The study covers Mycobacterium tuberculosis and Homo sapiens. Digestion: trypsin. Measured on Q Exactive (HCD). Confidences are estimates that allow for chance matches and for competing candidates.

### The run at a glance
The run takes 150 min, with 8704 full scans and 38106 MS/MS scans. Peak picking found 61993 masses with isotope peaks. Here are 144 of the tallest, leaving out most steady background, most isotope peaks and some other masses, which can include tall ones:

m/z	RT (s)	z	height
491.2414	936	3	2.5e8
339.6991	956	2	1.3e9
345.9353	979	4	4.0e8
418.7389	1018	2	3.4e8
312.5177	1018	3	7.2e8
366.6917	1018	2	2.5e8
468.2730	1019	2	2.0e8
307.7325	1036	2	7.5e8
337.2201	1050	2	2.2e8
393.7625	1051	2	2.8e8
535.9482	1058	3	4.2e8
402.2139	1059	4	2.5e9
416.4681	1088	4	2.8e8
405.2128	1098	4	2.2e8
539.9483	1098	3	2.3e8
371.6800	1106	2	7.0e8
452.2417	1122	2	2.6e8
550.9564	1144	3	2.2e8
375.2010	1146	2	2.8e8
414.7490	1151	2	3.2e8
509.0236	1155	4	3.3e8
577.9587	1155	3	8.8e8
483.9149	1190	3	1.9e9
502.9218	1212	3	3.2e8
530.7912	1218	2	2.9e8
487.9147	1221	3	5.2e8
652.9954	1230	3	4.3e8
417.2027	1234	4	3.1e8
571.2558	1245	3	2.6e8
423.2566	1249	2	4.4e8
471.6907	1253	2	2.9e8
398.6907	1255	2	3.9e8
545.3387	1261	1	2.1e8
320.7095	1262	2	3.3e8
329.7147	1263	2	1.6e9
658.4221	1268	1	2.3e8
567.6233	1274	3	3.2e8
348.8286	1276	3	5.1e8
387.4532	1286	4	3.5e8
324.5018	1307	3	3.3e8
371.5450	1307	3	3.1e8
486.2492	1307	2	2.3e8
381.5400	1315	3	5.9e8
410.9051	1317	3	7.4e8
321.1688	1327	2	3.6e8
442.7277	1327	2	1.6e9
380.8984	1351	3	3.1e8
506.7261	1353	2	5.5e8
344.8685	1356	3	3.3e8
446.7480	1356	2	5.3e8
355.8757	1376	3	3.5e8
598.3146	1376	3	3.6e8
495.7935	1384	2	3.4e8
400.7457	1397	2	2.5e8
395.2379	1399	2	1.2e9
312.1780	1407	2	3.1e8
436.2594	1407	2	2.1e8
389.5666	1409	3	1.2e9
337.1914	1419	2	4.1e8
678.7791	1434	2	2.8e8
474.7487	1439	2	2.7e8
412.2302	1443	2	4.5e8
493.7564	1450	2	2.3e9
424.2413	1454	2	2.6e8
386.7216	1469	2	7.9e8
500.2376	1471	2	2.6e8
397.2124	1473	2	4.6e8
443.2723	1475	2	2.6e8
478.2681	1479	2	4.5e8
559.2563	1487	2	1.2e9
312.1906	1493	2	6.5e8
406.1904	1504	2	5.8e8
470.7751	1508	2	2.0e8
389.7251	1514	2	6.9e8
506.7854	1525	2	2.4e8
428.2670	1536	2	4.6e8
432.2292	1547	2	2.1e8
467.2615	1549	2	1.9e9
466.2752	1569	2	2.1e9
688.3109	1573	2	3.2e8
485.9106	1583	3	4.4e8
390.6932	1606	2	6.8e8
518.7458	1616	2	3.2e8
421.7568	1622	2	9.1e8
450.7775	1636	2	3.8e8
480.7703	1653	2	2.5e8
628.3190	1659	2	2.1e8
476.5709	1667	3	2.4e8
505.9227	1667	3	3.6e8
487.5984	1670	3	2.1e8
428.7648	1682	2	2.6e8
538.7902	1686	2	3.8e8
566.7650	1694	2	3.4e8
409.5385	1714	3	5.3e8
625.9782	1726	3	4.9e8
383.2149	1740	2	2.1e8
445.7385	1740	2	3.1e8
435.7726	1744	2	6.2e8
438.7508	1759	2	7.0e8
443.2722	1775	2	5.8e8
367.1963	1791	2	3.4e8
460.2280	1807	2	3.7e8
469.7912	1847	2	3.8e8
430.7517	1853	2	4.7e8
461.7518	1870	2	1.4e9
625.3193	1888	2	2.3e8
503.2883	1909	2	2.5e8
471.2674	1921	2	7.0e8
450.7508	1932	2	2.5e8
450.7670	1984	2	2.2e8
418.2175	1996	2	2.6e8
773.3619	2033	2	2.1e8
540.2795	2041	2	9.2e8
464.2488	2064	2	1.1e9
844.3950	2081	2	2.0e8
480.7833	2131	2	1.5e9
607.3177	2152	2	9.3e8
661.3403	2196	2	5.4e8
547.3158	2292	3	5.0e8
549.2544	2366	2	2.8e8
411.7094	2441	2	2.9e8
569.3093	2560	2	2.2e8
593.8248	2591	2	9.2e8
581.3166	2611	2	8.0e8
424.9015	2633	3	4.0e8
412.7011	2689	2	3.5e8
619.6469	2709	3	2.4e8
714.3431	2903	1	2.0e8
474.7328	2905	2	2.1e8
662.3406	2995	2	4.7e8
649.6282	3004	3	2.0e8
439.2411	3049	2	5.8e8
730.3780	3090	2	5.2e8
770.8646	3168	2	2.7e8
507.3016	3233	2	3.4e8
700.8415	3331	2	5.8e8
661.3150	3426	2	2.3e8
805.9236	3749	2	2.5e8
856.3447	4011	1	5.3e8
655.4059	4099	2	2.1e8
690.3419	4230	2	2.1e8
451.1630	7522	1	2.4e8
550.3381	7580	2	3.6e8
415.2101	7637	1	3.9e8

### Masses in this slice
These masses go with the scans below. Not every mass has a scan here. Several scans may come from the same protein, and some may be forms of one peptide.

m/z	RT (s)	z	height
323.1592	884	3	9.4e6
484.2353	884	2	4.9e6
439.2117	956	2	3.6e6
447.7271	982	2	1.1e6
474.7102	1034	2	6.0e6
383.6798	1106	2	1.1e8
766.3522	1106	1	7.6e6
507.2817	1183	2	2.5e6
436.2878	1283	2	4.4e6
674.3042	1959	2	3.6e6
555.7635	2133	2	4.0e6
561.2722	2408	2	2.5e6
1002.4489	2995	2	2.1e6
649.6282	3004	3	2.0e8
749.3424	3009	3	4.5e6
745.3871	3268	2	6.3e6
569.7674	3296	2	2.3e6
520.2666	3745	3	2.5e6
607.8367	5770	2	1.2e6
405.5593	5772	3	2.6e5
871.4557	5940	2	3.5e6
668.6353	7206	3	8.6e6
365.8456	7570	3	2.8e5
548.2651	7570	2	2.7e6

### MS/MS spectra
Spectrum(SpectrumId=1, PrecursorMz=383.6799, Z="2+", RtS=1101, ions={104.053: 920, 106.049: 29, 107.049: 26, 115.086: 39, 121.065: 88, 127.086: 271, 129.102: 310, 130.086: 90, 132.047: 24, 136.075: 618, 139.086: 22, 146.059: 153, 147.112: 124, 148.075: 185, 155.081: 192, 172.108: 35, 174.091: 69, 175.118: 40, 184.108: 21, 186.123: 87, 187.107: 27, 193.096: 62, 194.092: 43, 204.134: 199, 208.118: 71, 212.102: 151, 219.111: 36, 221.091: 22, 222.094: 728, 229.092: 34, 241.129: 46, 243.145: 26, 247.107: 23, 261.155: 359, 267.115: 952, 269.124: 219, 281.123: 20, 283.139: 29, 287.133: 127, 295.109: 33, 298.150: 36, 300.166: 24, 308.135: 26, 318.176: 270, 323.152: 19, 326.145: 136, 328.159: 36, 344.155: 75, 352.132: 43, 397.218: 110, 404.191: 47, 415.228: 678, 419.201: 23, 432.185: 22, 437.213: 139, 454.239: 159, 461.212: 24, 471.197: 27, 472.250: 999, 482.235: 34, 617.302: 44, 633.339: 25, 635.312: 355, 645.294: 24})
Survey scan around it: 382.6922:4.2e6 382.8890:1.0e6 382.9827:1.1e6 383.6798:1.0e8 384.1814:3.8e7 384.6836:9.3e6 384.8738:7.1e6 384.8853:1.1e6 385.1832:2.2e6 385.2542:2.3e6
Best hit: MYGPGGGK, 99%
Assigned peaks: 472.25 y6, 267.12 a2, 104.05 imm(M), 415.23 y5, 136.08 imm(Y), 261.16 y3, 635.31 y7, 129.10 y1-H2O, 127.09 internal-GP-CO, 318.18 y4, 269.12 internal-GPGG, 204.13 y2, 155.08 internal-GP, 212.10 internal-GPG, 147.11 y1, 130.09 y1-NH3, 186.12 y2-H2O, 208.12 y5 2+, 193.10 internal-YG-CO, 352.13 b3, 295.11 b2, 187.11 y2-NH3, 243.15 y3-H2O, 300.17 y4-H2O, 221.09 internal-YG

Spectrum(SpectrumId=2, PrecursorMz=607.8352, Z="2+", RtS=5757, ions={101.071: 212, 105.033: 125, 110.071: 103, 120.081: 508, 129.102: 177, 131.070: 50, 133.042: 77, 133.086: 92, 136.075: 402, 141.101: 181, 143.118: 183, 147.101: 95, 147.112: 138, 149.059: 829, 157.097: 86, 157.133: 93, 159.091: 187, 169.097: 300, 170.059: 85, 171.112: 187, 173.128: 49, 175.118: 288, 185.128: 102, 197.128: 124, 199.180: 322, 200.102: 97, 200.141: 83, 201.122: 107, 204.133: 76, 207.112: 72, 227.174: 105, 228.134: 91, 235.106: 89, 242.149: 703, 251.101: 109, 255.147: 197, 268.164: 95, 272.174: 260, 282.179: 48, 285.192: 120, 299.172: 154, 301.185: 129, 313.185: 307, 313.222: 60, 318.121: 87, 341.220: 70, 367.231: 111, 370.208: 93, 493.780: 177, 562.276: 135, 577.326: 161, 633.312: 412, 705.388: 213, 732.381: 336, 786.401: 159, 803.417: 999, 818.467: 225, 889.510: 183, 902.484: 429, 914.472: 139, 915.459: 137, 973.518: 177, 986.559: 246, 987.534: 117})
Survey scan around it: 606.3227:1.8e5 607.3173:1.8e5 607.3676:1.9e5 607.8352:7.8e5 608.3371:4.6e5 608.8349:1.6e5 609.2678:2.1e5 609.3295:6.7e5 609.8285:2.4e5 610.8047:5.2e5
Best hit: GALAVAVAQVC(+57.02)R, 99%
Assigned peaks: 803.42 y7, 242.15 b3, 902.48 y8, 633.31 y5, 732.38 y6, 313.19 b4, 175.12 y1, 101.07 a2, 973.52 y9, 299.17 internal-VAQ, 562.28 y4, 285.19 a4, 370.21 internal-AVAQ, 318.12 y2-NH3, 133.04 imm(C(cam)), 341.22 internal-AVAV

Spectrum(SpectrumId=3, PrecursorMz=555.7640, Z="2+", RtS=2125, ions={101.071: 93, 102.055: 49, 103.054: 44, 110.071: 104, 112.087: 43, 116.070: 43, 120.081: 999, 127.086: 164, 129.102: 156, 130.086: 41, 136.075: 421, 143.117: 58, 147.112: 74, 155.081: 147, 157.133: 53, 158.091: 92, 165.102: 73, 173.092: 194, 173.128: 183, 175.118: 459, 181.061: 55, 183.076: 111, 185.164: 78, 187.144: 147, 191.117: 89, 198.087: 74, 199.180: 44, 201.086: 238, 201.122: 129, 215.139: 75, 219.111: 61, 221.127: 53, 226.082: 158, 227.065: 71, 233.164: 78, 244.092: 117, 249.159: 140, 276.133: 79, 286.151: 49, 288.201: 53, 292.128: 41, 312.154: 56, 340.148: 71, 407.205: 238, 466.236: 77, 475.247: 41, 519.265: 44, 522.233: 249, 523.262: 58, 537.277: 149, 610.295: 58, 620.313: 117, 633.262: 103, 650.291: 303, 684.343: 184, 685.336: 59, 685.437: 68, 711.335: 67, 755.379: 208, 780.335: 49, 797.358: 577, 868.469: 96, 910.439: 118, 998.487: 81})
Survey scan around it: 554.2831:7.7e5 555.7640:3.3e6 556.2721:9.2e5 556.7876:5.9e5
Best hit: EAIFQDTMR, 99%
Assigned peaks: 120.08 imm(F), 797.36 y6, 175.12 y1, 650.29 y5, 522.23 y4, 407.21 y3, 201.09 b2, 173.09 a2, 910.44 y7, 183.08 b2-H2O, 633.26 y5-NH3, 101.07 imm(Q), 158.09 y1-NH3, 276.13 internal-FQ, 102.06 a1, 780.34 y6-NH3, 112.09 imm(R-NH3)
Likely also present: QDIAFAYQR, charge 2, m/z 556.28; its peaks: 244.09 b2, 466.24 y3, 537.28 y4, 684.34 y5, 755.38 y6, 868.47 y7

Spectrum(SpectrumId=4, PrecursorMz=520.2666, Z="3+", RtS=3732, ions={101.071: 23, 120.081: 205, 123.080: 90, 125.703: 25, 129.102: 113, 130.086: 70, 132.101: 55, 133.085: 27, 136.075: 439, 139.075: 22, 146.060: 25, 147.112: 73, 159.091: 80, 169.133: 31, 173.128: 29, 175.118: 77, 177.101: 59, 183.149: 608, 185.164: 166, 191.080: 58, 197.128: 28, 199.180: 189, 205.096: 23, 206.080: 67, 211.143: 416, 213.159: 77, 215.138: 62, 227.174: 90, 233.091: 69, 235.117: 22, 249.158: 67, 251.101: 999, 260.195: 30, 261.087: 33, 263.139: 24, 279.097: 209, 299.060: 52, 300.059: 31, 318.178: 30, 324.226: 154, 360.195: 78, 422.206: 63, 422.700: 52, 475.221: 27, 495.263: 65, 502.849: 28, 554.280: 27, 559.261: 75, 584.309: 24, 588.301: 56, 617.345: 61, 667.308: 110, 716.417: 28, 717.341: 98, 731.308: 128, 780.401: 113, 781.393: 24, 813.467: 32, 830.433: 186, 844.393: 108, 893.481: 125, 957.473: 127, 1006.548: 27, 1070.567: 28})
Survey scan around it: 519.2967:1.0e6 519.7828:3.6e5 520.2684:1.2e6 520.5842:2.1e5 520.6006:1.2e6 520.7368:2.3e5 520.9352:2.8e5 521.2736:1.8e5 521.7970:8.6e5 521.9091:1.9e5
Best hit: DYLPILLGDHM(+15.99)QK, 99%
Assigned peaks: 251.10 a2, 136.08 imm(Y), 279.10 b2, 324.23 internal-LPI, 731.31 y6, 957.47 y8, 893.48 y8-CH4SO, 129.10 y1-H2O, 667.31 y6-CH4SO, 844.39 y7, 559.26 y4, 147.11 y1, 130.09 y1-NH3, 495.26 y4-CH4SO, 422.21 y3, 422.70 y7 2+, 261.09 b2-H2O, 1070.57 y9, 584.31 y10 2+, 101.07 imm(Q)

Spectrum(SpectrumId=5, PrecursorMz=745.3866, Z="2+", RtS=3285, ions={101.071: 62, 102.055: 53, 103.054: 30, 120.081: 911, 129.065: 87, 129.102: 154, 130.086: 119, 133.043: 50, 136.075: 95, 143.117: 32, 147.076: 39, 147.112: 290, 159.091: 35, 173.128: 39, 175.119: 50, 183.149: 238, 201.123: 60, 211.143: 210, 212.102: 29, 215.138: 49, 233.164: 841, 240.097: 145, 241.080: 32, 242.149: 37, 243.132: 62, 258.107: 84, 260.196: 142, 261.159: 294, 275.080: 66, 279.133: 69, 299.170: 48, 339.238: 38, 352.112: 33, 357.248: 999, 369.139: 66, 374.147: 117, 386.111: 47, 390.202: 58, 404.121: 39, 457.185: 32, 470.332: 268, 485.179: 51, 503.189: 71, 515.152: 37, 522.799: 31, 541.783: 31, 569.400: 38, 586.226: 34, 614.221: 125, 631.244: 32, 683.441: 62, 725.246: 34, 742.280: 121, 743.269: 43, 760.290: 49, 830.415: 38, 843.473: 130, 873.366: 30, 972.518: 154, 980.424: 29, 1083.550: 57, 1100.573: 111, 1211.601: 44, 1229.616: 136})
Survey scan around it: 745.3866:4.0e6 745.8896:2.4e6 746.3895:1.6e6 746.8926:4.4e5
Best hit: FLEQEC(+57.02)NVLPLK, 99%
Assigned peaks: 357.25 y3, 120.08 imm(F), 233.16 a2, 261.16 b2, 147.11 y1, 470.33 y4, 183.15 internal-LP-CO, 211.14 internal-LP, 972.52 y8, 129.10 y1-H2O, 240.10 internal-EQ-H2O, 260.20 y2, 1229.62 y10, 843.47 y7, 130.09 y1-NH3, 374.15 internal-C(+57.02)NV, 1100.57 y9, 258.11 internal-EQ, 503.19 internal-EC(+57.02)NV, 275.08 internal-C(+57.02)N, 101.07 imm(Q), 683.44 y6, 243.13 internal-LE, 390.20 b3, 1083.55 y9-NH3, 102.06 imm(E), 133.04 imm(C(cam)), 215.14 internal-LE-CO, 386.11 internal-EC(+57.02)N-H2O, 1211.60 y10-H2O, 404.12 internal-EC(+57.02)N, 339.24 y3-H2O, 569.40 y5, 541.78 y9-H2O 2+

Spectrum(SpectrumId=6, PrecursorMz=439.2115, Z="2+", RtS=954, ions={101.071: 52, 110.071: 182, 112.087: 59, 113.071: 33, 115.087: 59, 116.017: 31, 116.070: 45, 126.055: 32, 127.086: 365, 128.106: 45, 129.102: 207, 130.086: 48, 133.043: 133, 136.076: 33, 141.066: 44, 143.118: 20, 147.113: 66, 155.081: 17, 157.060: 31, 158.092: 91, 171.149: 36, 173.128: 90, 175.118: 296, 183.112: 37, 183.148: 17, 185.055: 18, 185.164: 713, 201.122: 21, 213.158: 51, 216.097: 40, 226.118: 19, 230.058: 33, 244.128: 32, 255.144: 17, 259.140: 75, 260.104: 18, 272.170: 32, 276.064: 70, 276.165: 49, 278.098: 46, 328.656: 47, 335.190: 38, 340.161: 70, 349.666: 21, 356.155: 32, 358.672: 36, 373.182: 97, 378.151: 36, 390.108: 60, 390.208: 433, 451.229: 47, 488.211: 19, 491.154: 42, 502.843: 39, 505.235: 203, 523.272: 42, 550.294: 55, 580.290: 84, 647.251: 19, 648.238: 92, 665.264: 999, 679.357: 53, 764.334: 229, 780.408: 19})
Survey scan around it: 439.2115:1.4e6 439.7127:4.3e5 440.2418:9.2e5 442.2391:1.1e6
Best hit: LVC(+57.02)DNTR, 99%
Assigned peaks: 665.26 y5, 185.16 a2, 390.21 y3, 175.12 y1, 764.33 y6, 505.24 y4, 133.04 imm(C(cam)), 373.18 y3-NH3, 648.24 y5-NH3, 158.09 y1-NH3, 259.14 y2-NH3, 276.06 internal-C(+57.02)D, 390.11 internal-C(+57.02)DN, 112.09 imm(R-NH3), 213.16 b2, 276.17 y2, 491.15 internal-C(+57.02)DNT, 216.10 internal-NT, 488.21 b4, 647.25 y5-H2O, 260.10 internal-VC(+57.02)

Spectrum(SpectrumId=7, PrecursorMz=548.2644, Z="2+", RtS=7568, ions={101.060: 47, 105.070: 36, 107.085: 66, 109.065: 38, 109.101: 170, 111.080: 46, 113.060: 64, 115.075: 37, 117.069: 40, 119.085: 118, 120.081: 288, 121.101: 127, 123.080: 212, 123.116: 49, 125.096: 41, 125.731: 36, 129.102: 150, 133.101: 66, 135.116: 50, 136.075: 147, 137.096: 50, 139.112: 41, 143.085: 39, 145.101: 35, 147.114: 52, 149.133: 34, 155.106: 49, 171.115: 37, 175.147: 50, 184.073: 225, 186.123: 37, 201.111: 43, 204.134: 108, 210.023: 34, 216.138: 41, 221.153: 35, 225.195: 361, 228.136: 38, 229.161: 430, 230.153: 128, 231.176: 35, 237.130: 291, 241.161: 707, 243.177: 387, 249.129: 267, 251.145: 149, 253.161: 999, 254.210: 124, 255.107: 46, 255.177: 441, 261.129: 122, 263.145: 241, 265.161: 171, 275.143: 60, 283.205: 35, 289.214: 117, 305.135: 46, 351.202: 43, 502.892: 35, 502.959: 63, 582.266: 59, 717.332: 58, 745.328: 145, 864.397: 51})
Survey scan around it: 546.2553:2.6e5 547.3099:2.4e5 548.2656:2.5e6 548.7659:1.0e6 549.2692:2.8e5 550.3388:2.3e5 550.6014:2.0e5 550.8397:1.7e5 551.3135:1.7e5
Best hit: DRYFYFGK, 90%
Assigned peaks: 120.08 imm(F), 129.10 y1-H2O, 136.08 imm(Y), 745.33 b5, 204.13 y2, 582.27 b4, 717.33 a5, 147.11 y1, 255.11 b2-NH3, 351.20 y3, 186.12 y2-H2O

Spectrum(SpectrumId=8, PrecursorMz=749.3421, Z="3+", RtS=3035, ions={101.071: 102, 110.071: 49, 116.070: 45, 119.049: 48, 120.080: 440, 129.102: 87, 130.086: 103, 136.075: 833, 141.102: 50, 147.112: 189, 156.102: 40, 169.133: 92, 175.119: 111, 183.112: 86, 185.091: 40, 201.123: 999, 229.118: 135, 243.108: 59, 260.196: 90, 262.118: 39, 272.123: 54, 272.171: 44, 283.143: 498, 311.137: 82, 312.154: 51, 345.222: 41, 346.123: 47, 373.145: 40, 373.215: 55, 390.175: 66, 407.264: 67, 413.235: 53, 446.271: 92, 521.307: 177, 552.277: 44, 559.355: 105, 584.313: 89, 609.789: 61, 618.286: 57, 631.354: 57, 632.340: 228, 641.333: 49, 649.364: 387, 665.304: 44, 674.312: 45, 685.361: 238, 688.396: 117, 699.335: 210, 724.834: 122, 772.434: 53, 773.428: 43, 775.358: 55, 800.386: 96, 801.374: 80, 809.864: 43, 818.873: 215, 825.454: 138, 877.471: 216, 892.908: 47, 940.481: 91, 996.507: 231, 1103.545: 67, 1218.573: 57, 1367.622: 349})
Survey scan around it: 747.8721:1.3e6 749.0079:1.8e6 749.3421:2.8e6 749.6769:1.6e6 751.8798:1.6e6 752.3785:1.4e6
Best hit: GGGKYFSTTEDYDHEITGLR, 90%
Assigned peaks: 136.08 imm(Y), 283.14 b4-NH3, 120.08 imm(F), 818.87 y14 2+, 825.45 y7, 724.83 y12 2+, 688.40 y6, 175.12 y1, 559.36 y5, 446.27 y4, 940.48 y8, 1103.55 y9, 609.79 y10 2+, 1218.57 y10, 775.36 y13 2+, 413.24 y7 2+, 110.07 imm(H), 346.12 internal-TED, 674.31 y11 2+, 552.28 y9 2+, 665.30 y11-H2O 2+, 809.86 y14-H2O 2+, 345.22 y3

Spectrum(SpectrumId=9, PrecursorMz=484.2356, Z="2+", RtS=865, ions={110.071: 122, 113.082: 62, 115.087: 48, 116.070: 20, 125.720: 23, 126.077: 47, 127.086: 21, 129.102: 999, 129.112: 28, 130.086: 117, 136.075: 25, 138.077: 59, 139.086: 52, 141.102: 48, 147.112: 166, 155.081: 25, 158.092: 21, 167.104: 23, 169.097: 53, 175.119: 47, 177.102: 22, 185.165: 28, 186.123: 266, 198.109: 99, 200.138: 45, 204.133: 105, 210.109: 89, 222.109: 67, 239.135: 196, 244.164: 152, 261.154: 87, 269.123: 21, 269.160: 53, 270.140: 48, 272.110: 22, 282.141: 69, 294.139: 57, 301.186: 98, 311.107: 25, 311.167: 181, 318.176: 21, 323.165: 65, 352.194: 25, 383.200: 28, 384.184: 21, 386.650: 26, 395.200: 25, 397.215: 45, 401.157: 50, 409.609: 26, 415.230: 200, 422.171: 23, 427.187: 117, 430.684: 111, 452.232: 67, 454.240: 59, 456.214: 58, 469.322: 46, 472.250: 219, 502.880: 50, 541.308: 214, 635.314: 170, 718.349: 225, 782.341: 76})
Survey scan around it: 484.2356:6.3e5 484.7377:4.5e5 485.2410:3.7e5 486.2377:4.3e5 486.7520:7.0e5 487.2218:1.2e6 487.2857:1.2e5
Against scan 1, this peptide measures about 201.11 Da heavier. Recurring here: that scan's y1, y2, y3, y4, y5, y6 and y7.
Best hit: GKM(+15.99)YGPGGGK, 99%
Assigned peaks: 129.10 y1-H2O, 186.12 b2, 718.35 y8-CH4SO, 472.25 y6, 415.23 y5, 635.31 y7, 147.11 y1, 130.09 y1-NH3, 204.13 y2, 261.15 y3, 782.34 y8, 169.10 b2-NH3, 269.16 b3-CH4SO, 136.08 imm(Y), 318.18 y4, 269.12 internal-GPGG

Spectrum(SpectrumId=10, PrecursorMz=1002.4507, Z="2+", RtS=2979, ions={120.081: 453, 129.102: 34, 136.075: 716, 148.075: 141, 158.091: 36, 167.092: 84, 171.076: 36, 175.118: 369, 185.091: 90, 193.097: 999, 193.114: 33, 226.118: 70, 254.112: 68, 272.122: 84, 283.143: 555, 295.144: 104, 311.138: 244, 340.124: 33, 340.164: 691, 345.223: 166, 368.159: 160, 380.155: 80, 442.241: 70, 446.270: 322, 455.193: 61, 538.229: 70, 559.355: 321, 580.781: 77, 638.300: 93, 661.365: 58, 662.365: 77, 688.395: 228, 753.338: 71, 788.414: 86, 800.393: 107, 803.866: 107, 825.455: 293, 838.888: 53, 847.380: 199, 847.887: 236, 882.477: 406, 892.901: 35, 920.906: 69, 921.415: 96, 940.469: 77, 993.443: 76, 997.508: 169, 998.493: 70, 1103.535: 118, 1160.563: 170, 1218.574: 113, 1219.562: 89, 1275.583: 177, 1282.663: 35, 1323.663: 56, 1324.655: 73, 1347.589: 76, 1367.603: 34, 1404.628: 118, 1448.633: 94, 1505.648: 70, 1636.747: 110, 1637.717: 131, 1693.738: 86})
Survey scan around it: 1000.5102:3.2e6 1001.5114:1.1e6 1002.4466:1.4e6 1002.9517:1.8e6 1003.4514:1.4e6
Compared with scan 8, the neutral mass is about 242.12 Da lighter. Shared peaks include that scan's y1, y3, y4, y5 and y6.
Best hit: YFSTTEDYDH(+57.02)EITGLR, 70%; alternatively YFSTTEDYD(+57.02)HEITGLR, 5%
Assigned peaks (first sequence): 136.08 imm(Y), 283.14 a2, 120.08 imm(F), 882.48 y7, 175.12 y1, 446.27 y4, 559.36 y5, 311.14 b2, 847.89 y14 2+ iso1, 688.40 y6, 847.38 y14 2+, 1275.58 y10, 1160.56 y9, 997.51 y8, 345.22 y3, 1404.63 y11, 803.87 y13 2+, 921.42 y15 2+ iso1, 638.30 y10 2+, 1693.74 y14, 380.16 b3-H2O, 580.78 y9 2+, 993.44 prec-H2O 2+, 753.34 y12 2+, 920.91 y15 2+, 158.09 y1-NH3

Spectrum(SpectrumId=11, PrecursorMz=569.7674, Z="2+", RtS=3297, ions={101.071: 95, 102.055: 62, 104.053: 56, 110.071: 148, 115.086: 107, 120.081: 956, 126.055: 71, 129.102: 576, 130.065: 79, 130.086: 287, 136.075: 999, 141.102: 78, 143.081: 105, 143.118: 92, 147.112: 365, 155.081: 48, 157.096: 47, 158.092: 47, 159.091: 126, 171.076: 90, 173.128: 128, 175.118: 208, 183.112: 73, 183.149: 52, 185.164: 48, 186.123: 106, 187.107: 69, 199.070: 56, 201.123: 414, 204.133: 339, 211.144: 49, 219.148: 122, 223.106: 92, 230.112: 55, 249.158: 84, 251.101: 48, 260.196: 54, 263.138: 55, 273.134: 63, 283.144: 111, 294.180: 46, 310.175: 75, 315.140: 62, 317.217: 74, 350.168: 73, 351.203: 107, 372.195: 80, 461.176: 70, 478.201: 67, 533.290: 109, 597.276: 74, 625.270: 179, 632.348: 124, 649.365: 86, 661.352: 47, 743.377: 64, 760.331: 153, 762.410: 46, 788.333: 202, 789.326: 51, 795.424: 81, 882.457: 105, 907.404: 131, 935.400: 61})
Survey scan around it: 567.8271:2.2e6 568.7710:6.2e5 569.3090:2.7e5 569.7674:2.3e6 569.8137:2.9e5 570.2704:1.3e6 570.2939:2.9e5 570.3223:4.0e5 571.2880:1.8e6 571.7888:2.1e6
Compared with scan 7, this peptide measures about 43.01 Da heavier. The peaks in common include that scan's y1, y2 and y3. Shifted by that mass: that scan's b4 to 625.27, b5 to 788.33.
Best hit: (+43.01)-DRYFYFGK, 80%
Assigned peaks: 136.08 imm(Y), 120.08 imm(F), 129.10 y1-H2O, 147.11 y1, 204.13 y2, 130.09 y1-NH3, 788.33 b5, 625.27 b4, 907.40 a6, 351.20 y3, 186.12 y2-H2O, 597.28 a4, 461.18 b3-NH3, 187.11 y2-NH3, 478.20 b3, 315.14 b2, 935.40 b6

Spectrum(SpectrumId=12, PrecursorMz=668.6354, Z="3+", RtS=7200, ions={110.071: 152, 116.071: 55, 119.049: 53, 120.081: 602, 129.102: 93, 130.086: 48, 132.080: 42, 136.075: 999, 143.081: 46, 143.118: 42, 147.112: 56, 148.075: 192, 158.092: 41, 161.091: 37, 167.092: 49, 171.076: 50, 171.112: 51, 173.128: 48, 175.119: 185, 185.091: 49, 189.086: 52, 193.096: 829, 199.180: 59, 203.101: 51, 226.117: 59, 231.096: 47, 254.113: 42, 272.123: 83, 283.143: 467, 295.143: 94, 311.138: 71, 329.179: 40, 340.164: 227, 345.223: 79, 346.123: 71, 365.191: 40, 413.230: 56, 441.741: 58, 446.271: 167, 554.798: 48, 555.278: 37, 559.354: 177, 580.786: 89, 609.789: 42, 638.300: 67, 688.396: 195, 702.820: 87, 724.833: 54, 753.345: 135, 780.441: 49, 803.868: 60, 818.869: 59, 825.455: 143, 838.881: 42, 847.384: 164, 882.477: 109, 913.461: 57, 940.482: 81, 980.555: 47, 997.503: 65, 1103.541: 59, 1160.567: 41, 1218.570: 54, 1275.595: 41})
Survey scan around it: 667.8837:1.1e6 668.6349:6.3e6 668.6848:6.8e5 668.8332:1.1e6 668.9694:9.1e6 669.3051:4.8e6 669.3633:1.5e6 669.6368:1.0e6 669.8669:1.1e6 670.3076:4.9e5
Against scan 8, this peptide measures about 242.12 Da lighter. Recurring here: that scan's y1, y3, y4, y5 and y6.
Best hit: YFSTTEDYDH(+57.02)EITGLR, 55%; alternatively YFSTTEDYD(+57.02)HEITGLR, 15%
Assigned peaks (first sequence): 136.08 imm(Y), 120.08 imm(F), 283.14 a2, 688.40 y6, 175.12 y1, 559.35 y5, 446.27 y4, 847.38 y14 2+, 110.07 imm(H), 753.35 y12 2+, 882.48 y7, 580.79 y9 2+, 702.82 y11 2+, 345.22 y3, 346.12 internal-TED, 311.14 b2, 638.30 y10 2+, 997.50 y8, 803.87 y13 2+, 441.74 y7 2+, 189.09 internal-ST, 203.10 internal-TT, 171.11 internal-GL, 171.08 internal-ST-H2O, 185.09 internal-TT-H2O, 231.10 internal-TE, 143.12 internal-GL-CO, 1160.57 y9, 158.09 y1-NH3, 1275.60 y10, 161.09 internal-ST-CO

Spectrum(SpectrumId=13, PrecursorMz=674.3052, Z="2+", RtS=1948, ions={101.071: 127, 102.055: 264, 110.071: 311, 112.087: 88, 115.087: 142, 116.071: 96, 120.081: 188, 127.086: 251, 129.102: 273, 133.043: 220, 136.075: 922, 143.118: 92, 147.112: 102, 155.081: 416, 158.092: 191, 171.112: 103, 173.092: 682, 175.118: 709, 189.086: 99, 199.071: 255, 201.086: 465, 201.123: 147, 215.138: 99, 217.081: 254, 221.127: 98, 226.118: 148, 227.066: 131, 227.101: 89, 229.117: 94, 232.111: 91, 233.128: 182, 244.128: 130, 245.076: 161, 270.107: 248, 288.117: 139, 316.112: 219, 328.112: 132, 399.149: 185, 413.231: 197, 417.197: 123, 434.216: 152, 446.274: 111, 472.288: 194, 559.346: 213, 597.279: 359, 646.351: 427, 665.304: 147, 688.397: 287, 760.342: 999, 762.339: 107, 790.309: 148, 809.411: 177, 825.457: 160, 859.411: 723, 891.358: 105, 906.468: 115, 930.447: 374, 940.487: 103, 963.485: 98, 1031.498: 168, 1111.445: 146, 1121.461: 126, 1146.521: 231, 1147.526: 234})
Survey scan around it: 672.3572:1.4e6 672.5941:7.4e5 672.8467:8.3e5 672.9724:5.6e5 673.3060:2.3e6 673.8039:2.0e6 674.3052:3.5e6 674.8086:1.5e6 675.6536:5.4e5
Against scan 8, the neutral mass is about 898.41 Da lighter. The peaks in common include that scan's y1, y4, y6, y7, y7 2+ and y8.
Best hit: EDYDHEITGLR, 90%
Assigned peaks: 136.08 imm(Y), 175.12 y1, 110.07 imm(H), 688.40 y6, 102.06 a1, 217.08 a2, 413.23 y7 2+, 158.09 y1-NH3, 245.08 b2, 825.46 y7, 665.30 prec-H2O 2+, 227.07 b2-H2O, 446.27 y4, 940.49 y8, 112.09 imm(R-NH3)
Likely also present: AEDTAVYYC(+57.02)VR, charge 2, m/z 673.81; its peaks: 201.09 b2, 316.11 b3, 434.22 y3, 597.28 y4, 760.34 y5, 859.41 y6, 930.45 y7, 1031.50 y8, 1146.52 y9

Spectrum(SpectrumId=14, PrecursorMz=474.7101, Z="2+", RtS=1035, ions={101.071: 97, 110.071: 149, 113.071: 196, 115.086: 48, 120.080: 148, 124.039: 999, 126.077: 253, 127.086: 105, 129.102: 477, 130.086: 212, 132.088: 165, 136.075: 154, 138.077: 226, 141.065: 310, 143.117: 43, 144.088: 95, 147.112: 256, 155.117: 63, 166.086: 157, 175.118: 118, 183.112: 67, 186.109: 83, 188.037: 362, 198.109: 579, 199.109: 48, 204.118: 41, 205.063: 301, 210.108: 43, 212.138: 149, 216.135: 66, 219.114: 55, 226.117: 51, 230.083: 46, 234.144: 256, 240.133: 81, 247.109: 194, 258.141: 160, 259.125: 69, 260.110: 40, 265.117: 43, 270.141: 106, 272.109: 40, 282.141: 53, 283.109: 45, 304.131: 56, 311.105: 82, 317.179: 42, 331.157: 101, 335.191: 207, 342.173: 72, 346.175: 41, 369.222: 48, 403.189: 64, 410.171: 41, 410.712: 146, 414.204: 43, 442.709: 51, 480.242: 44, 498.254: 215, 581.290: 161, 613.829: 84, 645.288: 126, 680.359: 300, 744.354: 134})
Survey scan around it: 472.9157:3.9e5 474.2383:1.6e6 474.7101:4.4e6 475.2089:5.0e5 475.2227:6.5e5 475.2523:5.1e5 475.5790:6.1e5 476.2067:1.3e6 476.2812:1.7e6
Best hit: GM(+15.99)VM(+15.99)YTSK, 99%
Assigned peaks: 129.10 y1-H2O, 141.07 b2-CH4SO, 205.06 b2, 680.36 y6-CH4SO, 234.14 y2, 147.11 y1, 498.25 y4, 130.09 y1-NH3, 335.19 y3, 581.29 y5-CH4SO, 136.08 imm(Y), 744.35 y6, 645.29 y5, 240.13 b3-CH4SO, 216.14 y2-H2O, 304.13 b3, 442.71 prec-CH4SO 2+, 480.24 y4-H2O, 317.18 y3-H2O, 410.17 internal-VM(+15.99)Y

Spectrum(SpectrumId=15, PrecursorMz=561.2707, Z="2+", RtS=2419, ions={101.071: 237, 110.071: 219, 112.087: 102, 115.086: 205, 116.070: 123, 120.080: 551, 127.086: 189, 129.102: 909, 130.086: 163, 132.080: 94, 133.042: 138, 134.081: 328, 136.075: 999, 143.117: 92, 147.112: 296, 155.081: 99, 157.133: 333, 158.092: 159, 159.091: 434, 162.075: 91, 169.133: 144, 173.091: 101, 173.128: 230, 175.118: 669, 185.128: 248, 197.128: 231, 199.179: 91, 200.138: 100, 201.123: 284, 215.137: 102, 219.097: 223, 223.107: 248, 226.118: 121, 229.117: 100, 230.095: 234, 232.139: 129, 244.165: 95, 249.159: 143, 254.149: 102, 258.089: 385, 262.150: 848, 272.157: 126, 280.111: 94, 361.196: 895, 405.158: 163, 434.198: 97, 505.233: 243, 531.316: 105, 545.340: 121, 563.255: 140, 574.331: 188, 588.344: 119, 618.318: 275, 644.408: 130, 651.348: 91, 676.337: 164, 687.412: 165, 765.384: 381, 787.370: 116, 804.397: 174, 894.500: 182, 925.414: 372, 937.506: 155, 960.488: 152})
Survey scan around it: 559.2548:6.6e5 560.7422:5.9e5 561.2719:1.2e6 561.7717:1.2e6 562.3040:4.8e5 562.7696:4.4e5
Best hit: VPC(+57.02)FLAGDSR, 99%
Assigned peaks: 262.15 y2, 175.12 y1, 120.08 imm(F), 765.38 y7, 925.41 y8, 618.32 y6, 505.23 y5, 197.13 b2, 405.16 internal-PC(+57.02)F, 158.09 y1-NH3, 169.13 a2, 133.04 imm(C(cam)), 112.09 imm(R-NH3), 434.20 y4

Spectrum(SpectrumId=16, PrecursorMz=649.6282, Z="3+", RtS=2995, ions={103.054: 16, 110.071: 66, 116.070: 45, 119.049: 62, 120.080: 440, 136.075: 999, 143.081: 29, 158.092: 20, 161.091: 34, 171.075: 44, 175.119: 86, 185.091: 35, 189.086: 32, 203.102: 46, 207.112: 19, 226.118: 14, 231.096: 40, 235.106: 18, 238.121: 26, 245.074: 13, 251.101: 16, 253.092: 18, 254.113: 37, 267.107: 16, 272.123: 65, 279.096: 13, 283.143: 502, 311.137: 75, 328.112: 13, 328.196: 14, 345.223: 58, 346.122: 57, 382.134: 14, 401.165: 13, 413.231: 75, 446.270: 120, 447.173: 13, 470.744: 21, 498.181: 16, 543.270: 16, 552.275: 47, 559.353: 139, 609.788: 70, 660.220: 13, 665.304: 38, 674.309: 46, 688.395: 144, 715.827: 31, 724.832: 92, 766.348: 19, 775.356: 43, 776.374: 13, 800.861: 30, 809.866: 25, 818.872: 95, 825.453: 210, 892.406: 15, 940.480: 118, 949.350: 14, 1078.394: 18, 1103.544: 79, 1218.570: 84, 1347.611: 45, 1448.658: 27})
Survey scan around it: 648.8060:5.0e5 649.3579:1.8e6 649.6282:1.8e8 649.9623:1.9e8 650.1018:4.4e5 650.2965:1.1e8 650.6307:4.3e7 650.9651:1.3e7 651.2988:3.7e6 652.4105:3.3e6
Relative to scan 8, the neutral mass is about 299.14 Da lighter. Shared peaks include scan 8's y9, y9 2+, y10, y10 2+, y11 2+, y12 2+, y13 2+ and y14 2+.
Best hit: YFSTTEDYDHEITGLR, 99%
Assigned peaks: 136.08 imm(Y), 283.14 a2, 120.08 imm(F), 825.45 y7, 688.40 y6, 559.35 y5, 446.27 y4, 940.48 y8, 818.87 y14 2+, 724.83 y12 2+, 175.12 y1, 1218.57 y10, 1103.54 y9, 311.14 b2, 413.23 y7 2+, 609.79 y10 2+, 110.07 imm(H), 345.22 y3, 346.12 internal-TED, 552.28 y9 2+, 203.10 internal-TT, 674.31 y11 2+, 1347.61 y11, 171.08 internal-ST-H2O, 775.36 y13 2+, 231.10 internal-TE, 665.30 y11-H2O 2+, 185.09 internal-TT-H2O, 161.09 internal-ST-CO, 189.09 internal-ST, 715.83 y12-H2O 2+, 1448.66 y12, 809.87 y14-H2O 2+, 470.74 y8 2+, 158.09 y1-NH3, 766.35 y13-H2O 2+, 207.11 internal-FS-CO, 235.11 internal-FS, 253.09 internal-DH, 543.27 y9-H2O 2+, 251.10 internal-DY-CO, 267.11 internal-HE, 892.41 y15 2+, 328.20 y3-NH3, 382.13 internal-DHE, 279.10 internal-DY, 245.07 internal-ED, 447.17 internal-TTED, 328.11 internal-TED-H2O

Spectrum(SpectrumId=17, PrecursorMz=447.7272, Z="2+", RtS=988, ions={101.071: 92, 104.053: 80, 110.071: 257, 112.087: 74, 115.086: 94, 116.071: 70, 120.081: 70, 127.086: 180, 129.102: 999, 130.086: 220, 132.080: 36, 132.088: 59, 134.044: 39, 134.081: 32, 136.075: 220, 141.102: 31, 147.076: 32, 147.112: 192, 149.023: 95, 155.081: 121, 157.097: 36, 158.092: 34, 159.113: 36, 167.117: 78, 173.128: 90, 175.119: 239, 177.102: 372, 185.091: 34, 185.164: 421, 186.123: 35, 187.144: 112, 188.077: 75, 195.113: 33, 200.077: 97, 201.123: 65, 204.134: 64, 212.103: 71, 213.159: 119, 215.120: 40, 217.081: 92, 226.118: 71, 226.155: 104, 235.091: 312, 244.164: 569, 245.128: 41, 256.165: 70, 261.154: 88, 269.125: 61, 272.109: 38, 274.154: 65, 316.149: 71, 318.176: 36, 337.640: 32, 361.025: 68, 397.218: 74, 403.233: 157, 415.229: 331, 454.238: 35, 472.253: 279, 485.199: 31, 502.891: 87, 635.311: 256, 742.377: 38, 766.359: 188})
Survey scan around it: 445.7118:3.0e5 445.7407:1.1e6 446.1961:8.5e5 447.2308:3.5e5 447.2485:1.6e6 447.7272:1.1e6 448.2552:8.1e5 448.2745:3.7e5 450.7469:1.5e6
Compared with scan 1, this peptide measures about 128.09 Da heavier. Recurring here: scan 1's y1, y2, y3, y4, y5, y6 and y7.
Best hit: KMYGPGGGK, 99%
Assigned peaks: 129.10 y1-H2O, 415.23 y5, 472.25 y6, 635.31 y7, 130.09 y1-NH3, 136.08 imm(Y), 147.11 y1, 766.36 y8, 261.15 y3, 104.05 imm(M), 212.10 internal-GPG, 204.13 y2, 269.13 internal-GPGG, 318.18 y4, 186.12 y2-H2O

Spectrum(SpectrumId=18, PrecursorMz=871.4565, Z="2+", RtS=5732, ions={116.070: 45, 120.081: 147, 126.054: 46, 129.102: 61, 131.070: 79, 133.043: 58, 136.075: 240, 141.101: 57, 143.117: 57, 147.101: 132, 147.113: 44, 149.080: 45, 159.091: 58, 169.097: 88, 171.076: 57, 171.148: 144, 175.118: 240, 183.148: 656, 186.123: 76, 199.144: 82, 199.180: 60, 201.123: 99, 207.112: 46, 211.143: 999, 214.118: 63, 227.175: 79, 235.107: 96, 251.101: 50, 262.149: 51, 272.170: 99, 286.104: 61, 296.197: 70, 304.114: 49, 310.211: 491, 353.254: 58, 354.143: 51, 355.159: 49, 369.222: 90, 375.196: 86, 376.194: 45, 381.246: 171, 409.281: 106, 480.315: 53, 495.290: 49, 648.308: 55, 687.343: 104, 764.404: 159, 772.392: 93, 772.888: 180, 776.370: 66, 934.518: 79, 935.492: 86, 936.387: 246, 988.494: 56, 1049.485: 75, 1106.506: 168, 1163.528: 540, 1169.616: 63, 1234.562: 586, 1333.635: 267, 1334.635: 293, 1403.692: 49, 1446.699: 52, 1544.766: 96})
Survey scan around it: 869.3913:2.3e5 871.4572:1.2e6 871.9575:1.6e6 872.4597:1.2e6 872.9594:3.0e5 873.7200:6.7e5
Best hit: VVPLVAGGIC(+57.02)QC(+57.02)LAER, 99%
Assigned peaks: 1234.56 y11, 1163.53 y10, 310.21 internal-VPL, 1334.64 y12 iso1, 1333.64 y12, 175.12 y1, 381.25 internal-PLVA, 1106.51 y9, 171.15 a2, 409.28 b4, 772.39 y14 2+, 375.20 y3, 199.14 b2, 1049.49 y8, 296.20 b3, 776.37 y6, 133.04 imm(C(cam)), 648.31 y5, 1446.70 y13, 495.29 internal-PLVAGG

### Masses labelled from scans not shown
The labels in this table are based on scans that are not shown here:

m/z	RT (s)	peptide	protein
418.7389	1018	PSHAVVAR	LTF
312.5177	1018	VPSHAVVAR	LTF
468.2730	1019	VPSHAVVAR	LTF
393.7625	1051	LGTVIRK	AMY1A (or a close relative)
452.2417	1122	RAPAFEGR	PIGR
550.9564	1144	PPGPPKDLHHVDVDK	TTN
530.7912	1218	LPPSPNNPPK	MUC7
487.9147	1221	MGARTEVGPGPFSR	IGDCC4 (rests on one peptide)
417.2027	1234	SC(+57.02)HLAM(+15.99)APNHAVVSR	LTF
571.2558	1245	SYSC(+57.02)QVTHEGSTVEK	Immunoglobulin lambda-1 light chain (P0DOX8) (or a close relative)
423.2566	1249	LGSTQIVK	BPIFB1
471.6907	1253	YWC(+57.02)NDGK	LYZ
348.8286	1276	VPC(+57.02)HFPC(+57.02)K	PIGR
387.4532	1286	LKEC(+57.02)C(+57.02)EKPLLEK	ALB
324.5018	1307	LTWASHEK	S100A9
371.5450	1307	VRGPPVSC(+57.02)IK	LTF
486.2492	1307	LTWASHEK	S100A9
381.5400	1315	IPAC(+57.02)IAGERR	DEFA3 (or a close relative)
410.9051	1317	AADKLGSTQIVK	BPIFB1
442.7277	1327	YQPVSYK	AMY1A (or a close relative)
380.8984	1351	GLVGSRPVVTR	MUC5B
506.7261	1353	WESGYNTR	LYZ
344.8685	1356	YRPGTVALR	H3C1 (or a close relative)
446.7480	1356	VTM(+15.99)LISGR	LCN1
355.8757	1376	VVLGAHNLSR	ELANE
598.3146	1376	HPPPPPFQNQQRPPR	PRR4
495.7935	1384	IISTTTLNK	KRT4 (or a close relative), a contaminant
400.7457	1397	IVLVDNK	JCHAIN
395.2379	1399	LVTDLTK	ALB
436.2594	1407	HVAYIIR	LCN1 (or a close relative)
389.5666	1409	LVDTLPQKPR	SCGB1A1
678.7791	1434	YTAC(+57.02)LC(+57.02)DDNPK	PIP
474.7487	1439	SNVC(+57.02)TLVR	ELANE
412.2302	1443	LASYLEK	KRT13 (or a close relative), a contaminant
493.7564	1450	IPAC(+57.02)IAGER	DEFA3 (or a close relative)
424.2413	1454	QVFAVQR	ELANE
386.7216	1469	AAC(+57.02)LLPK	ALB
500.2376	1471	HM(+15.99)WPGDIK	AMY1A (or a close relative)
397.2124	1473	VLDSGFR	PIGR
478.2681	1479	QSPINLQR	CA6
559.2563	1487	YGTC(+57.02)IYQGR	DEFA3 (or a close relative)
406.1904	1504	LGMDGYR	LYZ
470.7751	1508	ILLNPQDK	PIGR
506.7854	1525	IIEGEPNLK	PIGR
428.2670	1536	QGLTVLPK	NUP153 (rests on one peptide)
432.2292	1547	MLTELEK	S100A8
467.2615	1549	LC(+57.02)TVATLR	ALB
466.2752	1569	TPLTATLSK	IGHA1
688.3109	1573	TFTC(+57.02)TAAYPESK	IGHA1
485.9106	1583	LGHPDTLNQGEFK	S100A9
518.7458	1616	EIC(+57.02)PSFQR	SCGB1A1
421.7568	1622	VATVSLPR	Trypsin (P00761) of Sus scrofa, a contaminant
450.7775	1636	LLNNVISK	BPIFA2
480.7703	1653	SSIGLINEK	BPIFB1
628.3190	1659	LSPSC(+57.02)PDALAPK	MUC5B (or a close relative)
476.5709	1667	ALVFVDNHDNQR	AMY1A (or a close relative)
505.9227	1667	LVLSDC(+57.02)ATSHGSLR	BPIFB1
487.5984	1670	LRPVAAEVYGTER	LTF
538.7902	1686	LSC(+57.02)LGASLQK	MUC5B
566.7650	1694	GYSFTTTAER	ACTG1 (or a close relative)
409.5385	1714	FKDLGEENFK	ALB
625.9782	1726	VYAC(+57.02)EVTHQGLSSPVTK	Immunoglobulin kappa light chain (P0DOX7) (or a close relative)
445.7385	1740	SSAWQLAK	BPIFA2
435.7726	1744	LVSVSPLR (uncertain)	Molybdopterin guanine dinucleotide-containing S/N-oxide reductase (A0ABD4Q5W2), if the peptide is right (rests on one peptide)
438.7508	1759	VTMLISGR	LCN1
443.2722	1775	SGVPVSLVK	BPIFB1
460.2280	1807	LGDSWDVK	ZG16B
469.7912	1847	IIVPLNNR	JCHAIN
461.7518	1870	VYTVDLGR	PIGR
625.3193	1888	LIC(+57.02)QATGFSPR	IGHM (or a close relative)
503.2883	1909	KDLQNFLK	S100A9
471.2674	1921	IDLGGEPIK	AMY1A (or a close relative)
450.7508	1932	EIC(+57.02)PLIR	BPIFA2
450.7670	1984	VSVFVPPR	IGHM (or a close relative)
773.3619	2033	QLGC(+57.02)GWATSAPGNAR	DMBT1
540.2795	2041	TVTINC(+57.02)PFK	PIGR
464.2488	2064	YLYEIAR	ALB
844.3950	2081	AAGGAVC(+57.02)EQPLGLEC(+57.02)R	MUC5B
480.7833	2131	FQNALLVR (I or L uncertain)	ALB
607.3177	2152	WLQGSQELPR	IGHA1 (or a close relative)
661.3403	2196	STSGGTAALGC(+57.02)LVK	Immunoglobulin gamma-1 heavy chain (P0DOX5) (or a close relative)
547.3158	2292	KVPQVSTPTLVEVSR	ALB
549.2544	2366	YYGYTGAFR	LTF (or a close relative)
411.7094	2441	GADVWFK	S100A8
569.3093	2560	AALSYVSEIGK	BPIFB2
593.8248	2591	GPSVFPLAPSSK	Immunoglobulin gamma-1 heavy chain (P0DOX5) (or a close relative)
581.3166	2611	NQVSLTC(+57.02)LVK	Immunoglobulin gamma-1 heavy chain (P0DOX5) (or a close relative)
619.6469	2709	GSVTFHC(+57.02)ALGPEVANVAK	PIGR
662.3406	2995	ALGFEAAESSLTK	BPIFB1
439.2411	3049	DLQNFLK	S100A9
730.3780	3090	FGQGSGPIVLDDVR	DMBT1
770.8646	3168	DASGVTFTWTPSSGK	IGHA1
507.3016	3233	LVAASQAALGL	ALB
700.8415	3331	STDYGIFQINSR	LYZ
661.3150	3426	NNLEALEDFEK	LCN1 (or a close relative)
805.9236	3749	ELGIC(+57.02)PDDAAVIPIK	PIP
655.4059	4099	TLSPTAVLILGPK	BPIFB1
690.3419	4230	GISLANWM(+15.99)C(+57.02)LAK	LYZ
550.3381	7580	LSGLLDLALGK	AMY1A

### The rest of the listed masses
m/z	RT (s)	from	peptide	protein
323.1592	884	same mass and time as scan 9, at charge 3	GKM(+15.99)YGPGGGK	ZG16B
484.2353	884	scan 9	GKM(+15.99)YGPGGGK	ZG16B
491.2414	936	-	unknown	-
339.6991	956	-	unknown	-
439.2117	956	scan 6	LVC(+57.02)DNTR	LPO
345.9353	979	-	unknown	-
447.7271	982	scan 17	KMYGPGGGK	ZG16B
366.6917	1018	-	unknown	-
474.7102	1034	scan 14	GM(+15.99)VM(+15.99)YTSK	ZG16B
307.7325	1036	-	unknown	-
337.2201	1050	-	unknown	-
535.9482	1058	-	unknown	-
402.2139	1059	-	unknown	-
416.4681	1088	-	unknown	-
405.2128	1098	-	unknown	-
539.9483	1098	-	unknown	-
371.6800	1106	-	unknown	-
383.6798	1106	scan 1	MYGPGGGK	ZG16B
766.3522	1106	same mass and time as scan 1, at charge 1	MYGPGGGK	ZG16B
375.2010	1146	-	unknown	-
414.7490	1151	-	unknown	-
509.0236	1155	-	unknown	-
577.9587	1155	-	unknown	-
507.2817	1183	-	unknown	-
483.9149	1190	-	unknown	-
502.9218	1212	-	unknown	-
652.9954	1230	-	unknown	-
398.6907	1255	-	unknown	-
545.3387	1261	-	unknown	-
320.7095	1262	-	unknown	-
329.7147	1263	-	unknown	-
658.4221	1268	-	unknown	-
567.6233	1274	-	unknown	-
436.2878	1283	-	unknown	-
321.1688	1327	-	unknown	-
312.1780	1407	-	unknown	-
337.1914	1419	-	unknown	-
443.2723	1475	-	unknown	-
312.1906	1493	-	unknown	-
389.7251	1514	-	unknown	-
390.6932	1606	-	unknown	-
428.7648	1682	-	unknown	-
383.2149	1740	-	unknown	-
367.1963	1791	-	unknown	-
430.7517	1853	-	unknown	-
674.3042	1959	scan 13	EDYDHEITGLR	ZG16B
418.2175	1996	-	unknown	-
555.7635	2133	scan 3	EAIFQDTMR	SFTPB
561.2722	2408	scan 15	VPC(+57.02)FLAGDSR	LPO
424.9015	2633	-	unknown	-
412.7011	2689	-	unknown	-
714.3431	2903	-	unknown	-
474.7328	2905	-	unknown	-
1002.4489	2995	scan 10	YFSTTEDYDH(+57.02)EITGLR (uncertain)	ZG16B, if the peptide is right
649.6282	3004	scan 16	YFSTTEDYDHEITGLR	ZG16B
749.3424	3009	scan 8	GGGKYFSTTEDYDHEITGLR	ZG16B
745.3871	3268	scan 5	FLEQEC(+57.02)NVLPLK	SFTPB
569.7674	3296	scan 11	(+43.01)-DRYFYFGK (uncertain)	ZG16B, if the peptide is right
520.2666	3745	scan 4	DYLPILLGDHM(+15.99)QK	LPO
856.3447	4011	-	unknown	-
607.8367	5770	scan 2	GALAVAVAQVC(+57.02)R	SFTPB
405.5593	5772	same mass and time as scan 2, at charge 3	GALAVAVAQVC(+57.02)R	SFTPB
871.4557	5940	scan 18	VVPLVAGGIC(+57.02)QC(+57.02)LAER	SFTPB
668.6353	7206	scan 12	YFSTTEDYDH(+57.02)EITGLR (uncertain)	ZG16B, if the peptide is right
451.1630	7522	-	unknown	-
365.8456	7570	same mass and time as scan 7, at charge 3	DRYFYFGK	ZG16B
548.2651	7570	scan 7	DRYFYFGK	ZG16B
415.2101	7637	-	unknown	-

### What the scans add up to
- Scans 1, 7, 8, 9, 13, 14, 16 and 17: 8 peptides of Pancreatic adenocarcinoma up-regulated factor (ZG16B, Q96DA0). These scans cover residues 17-42 and 96-111 of its 172 residues. Scans 10, 11 and 12 may belong here too.
- Scans 2, 3, 5 and 18: 4 peptides of Pulmonary surfactant-associated protein B (SFTPB, P07988). These scans cover residues 85-93, 95-106 and 225-252 of its 381 residues.
- Scans 4, 6 and 15: 3 peptides of Lactoperoxidase (LPO, P22079). These scans cover residues 363-372, 428-440 and 669-675 of its 712 residues.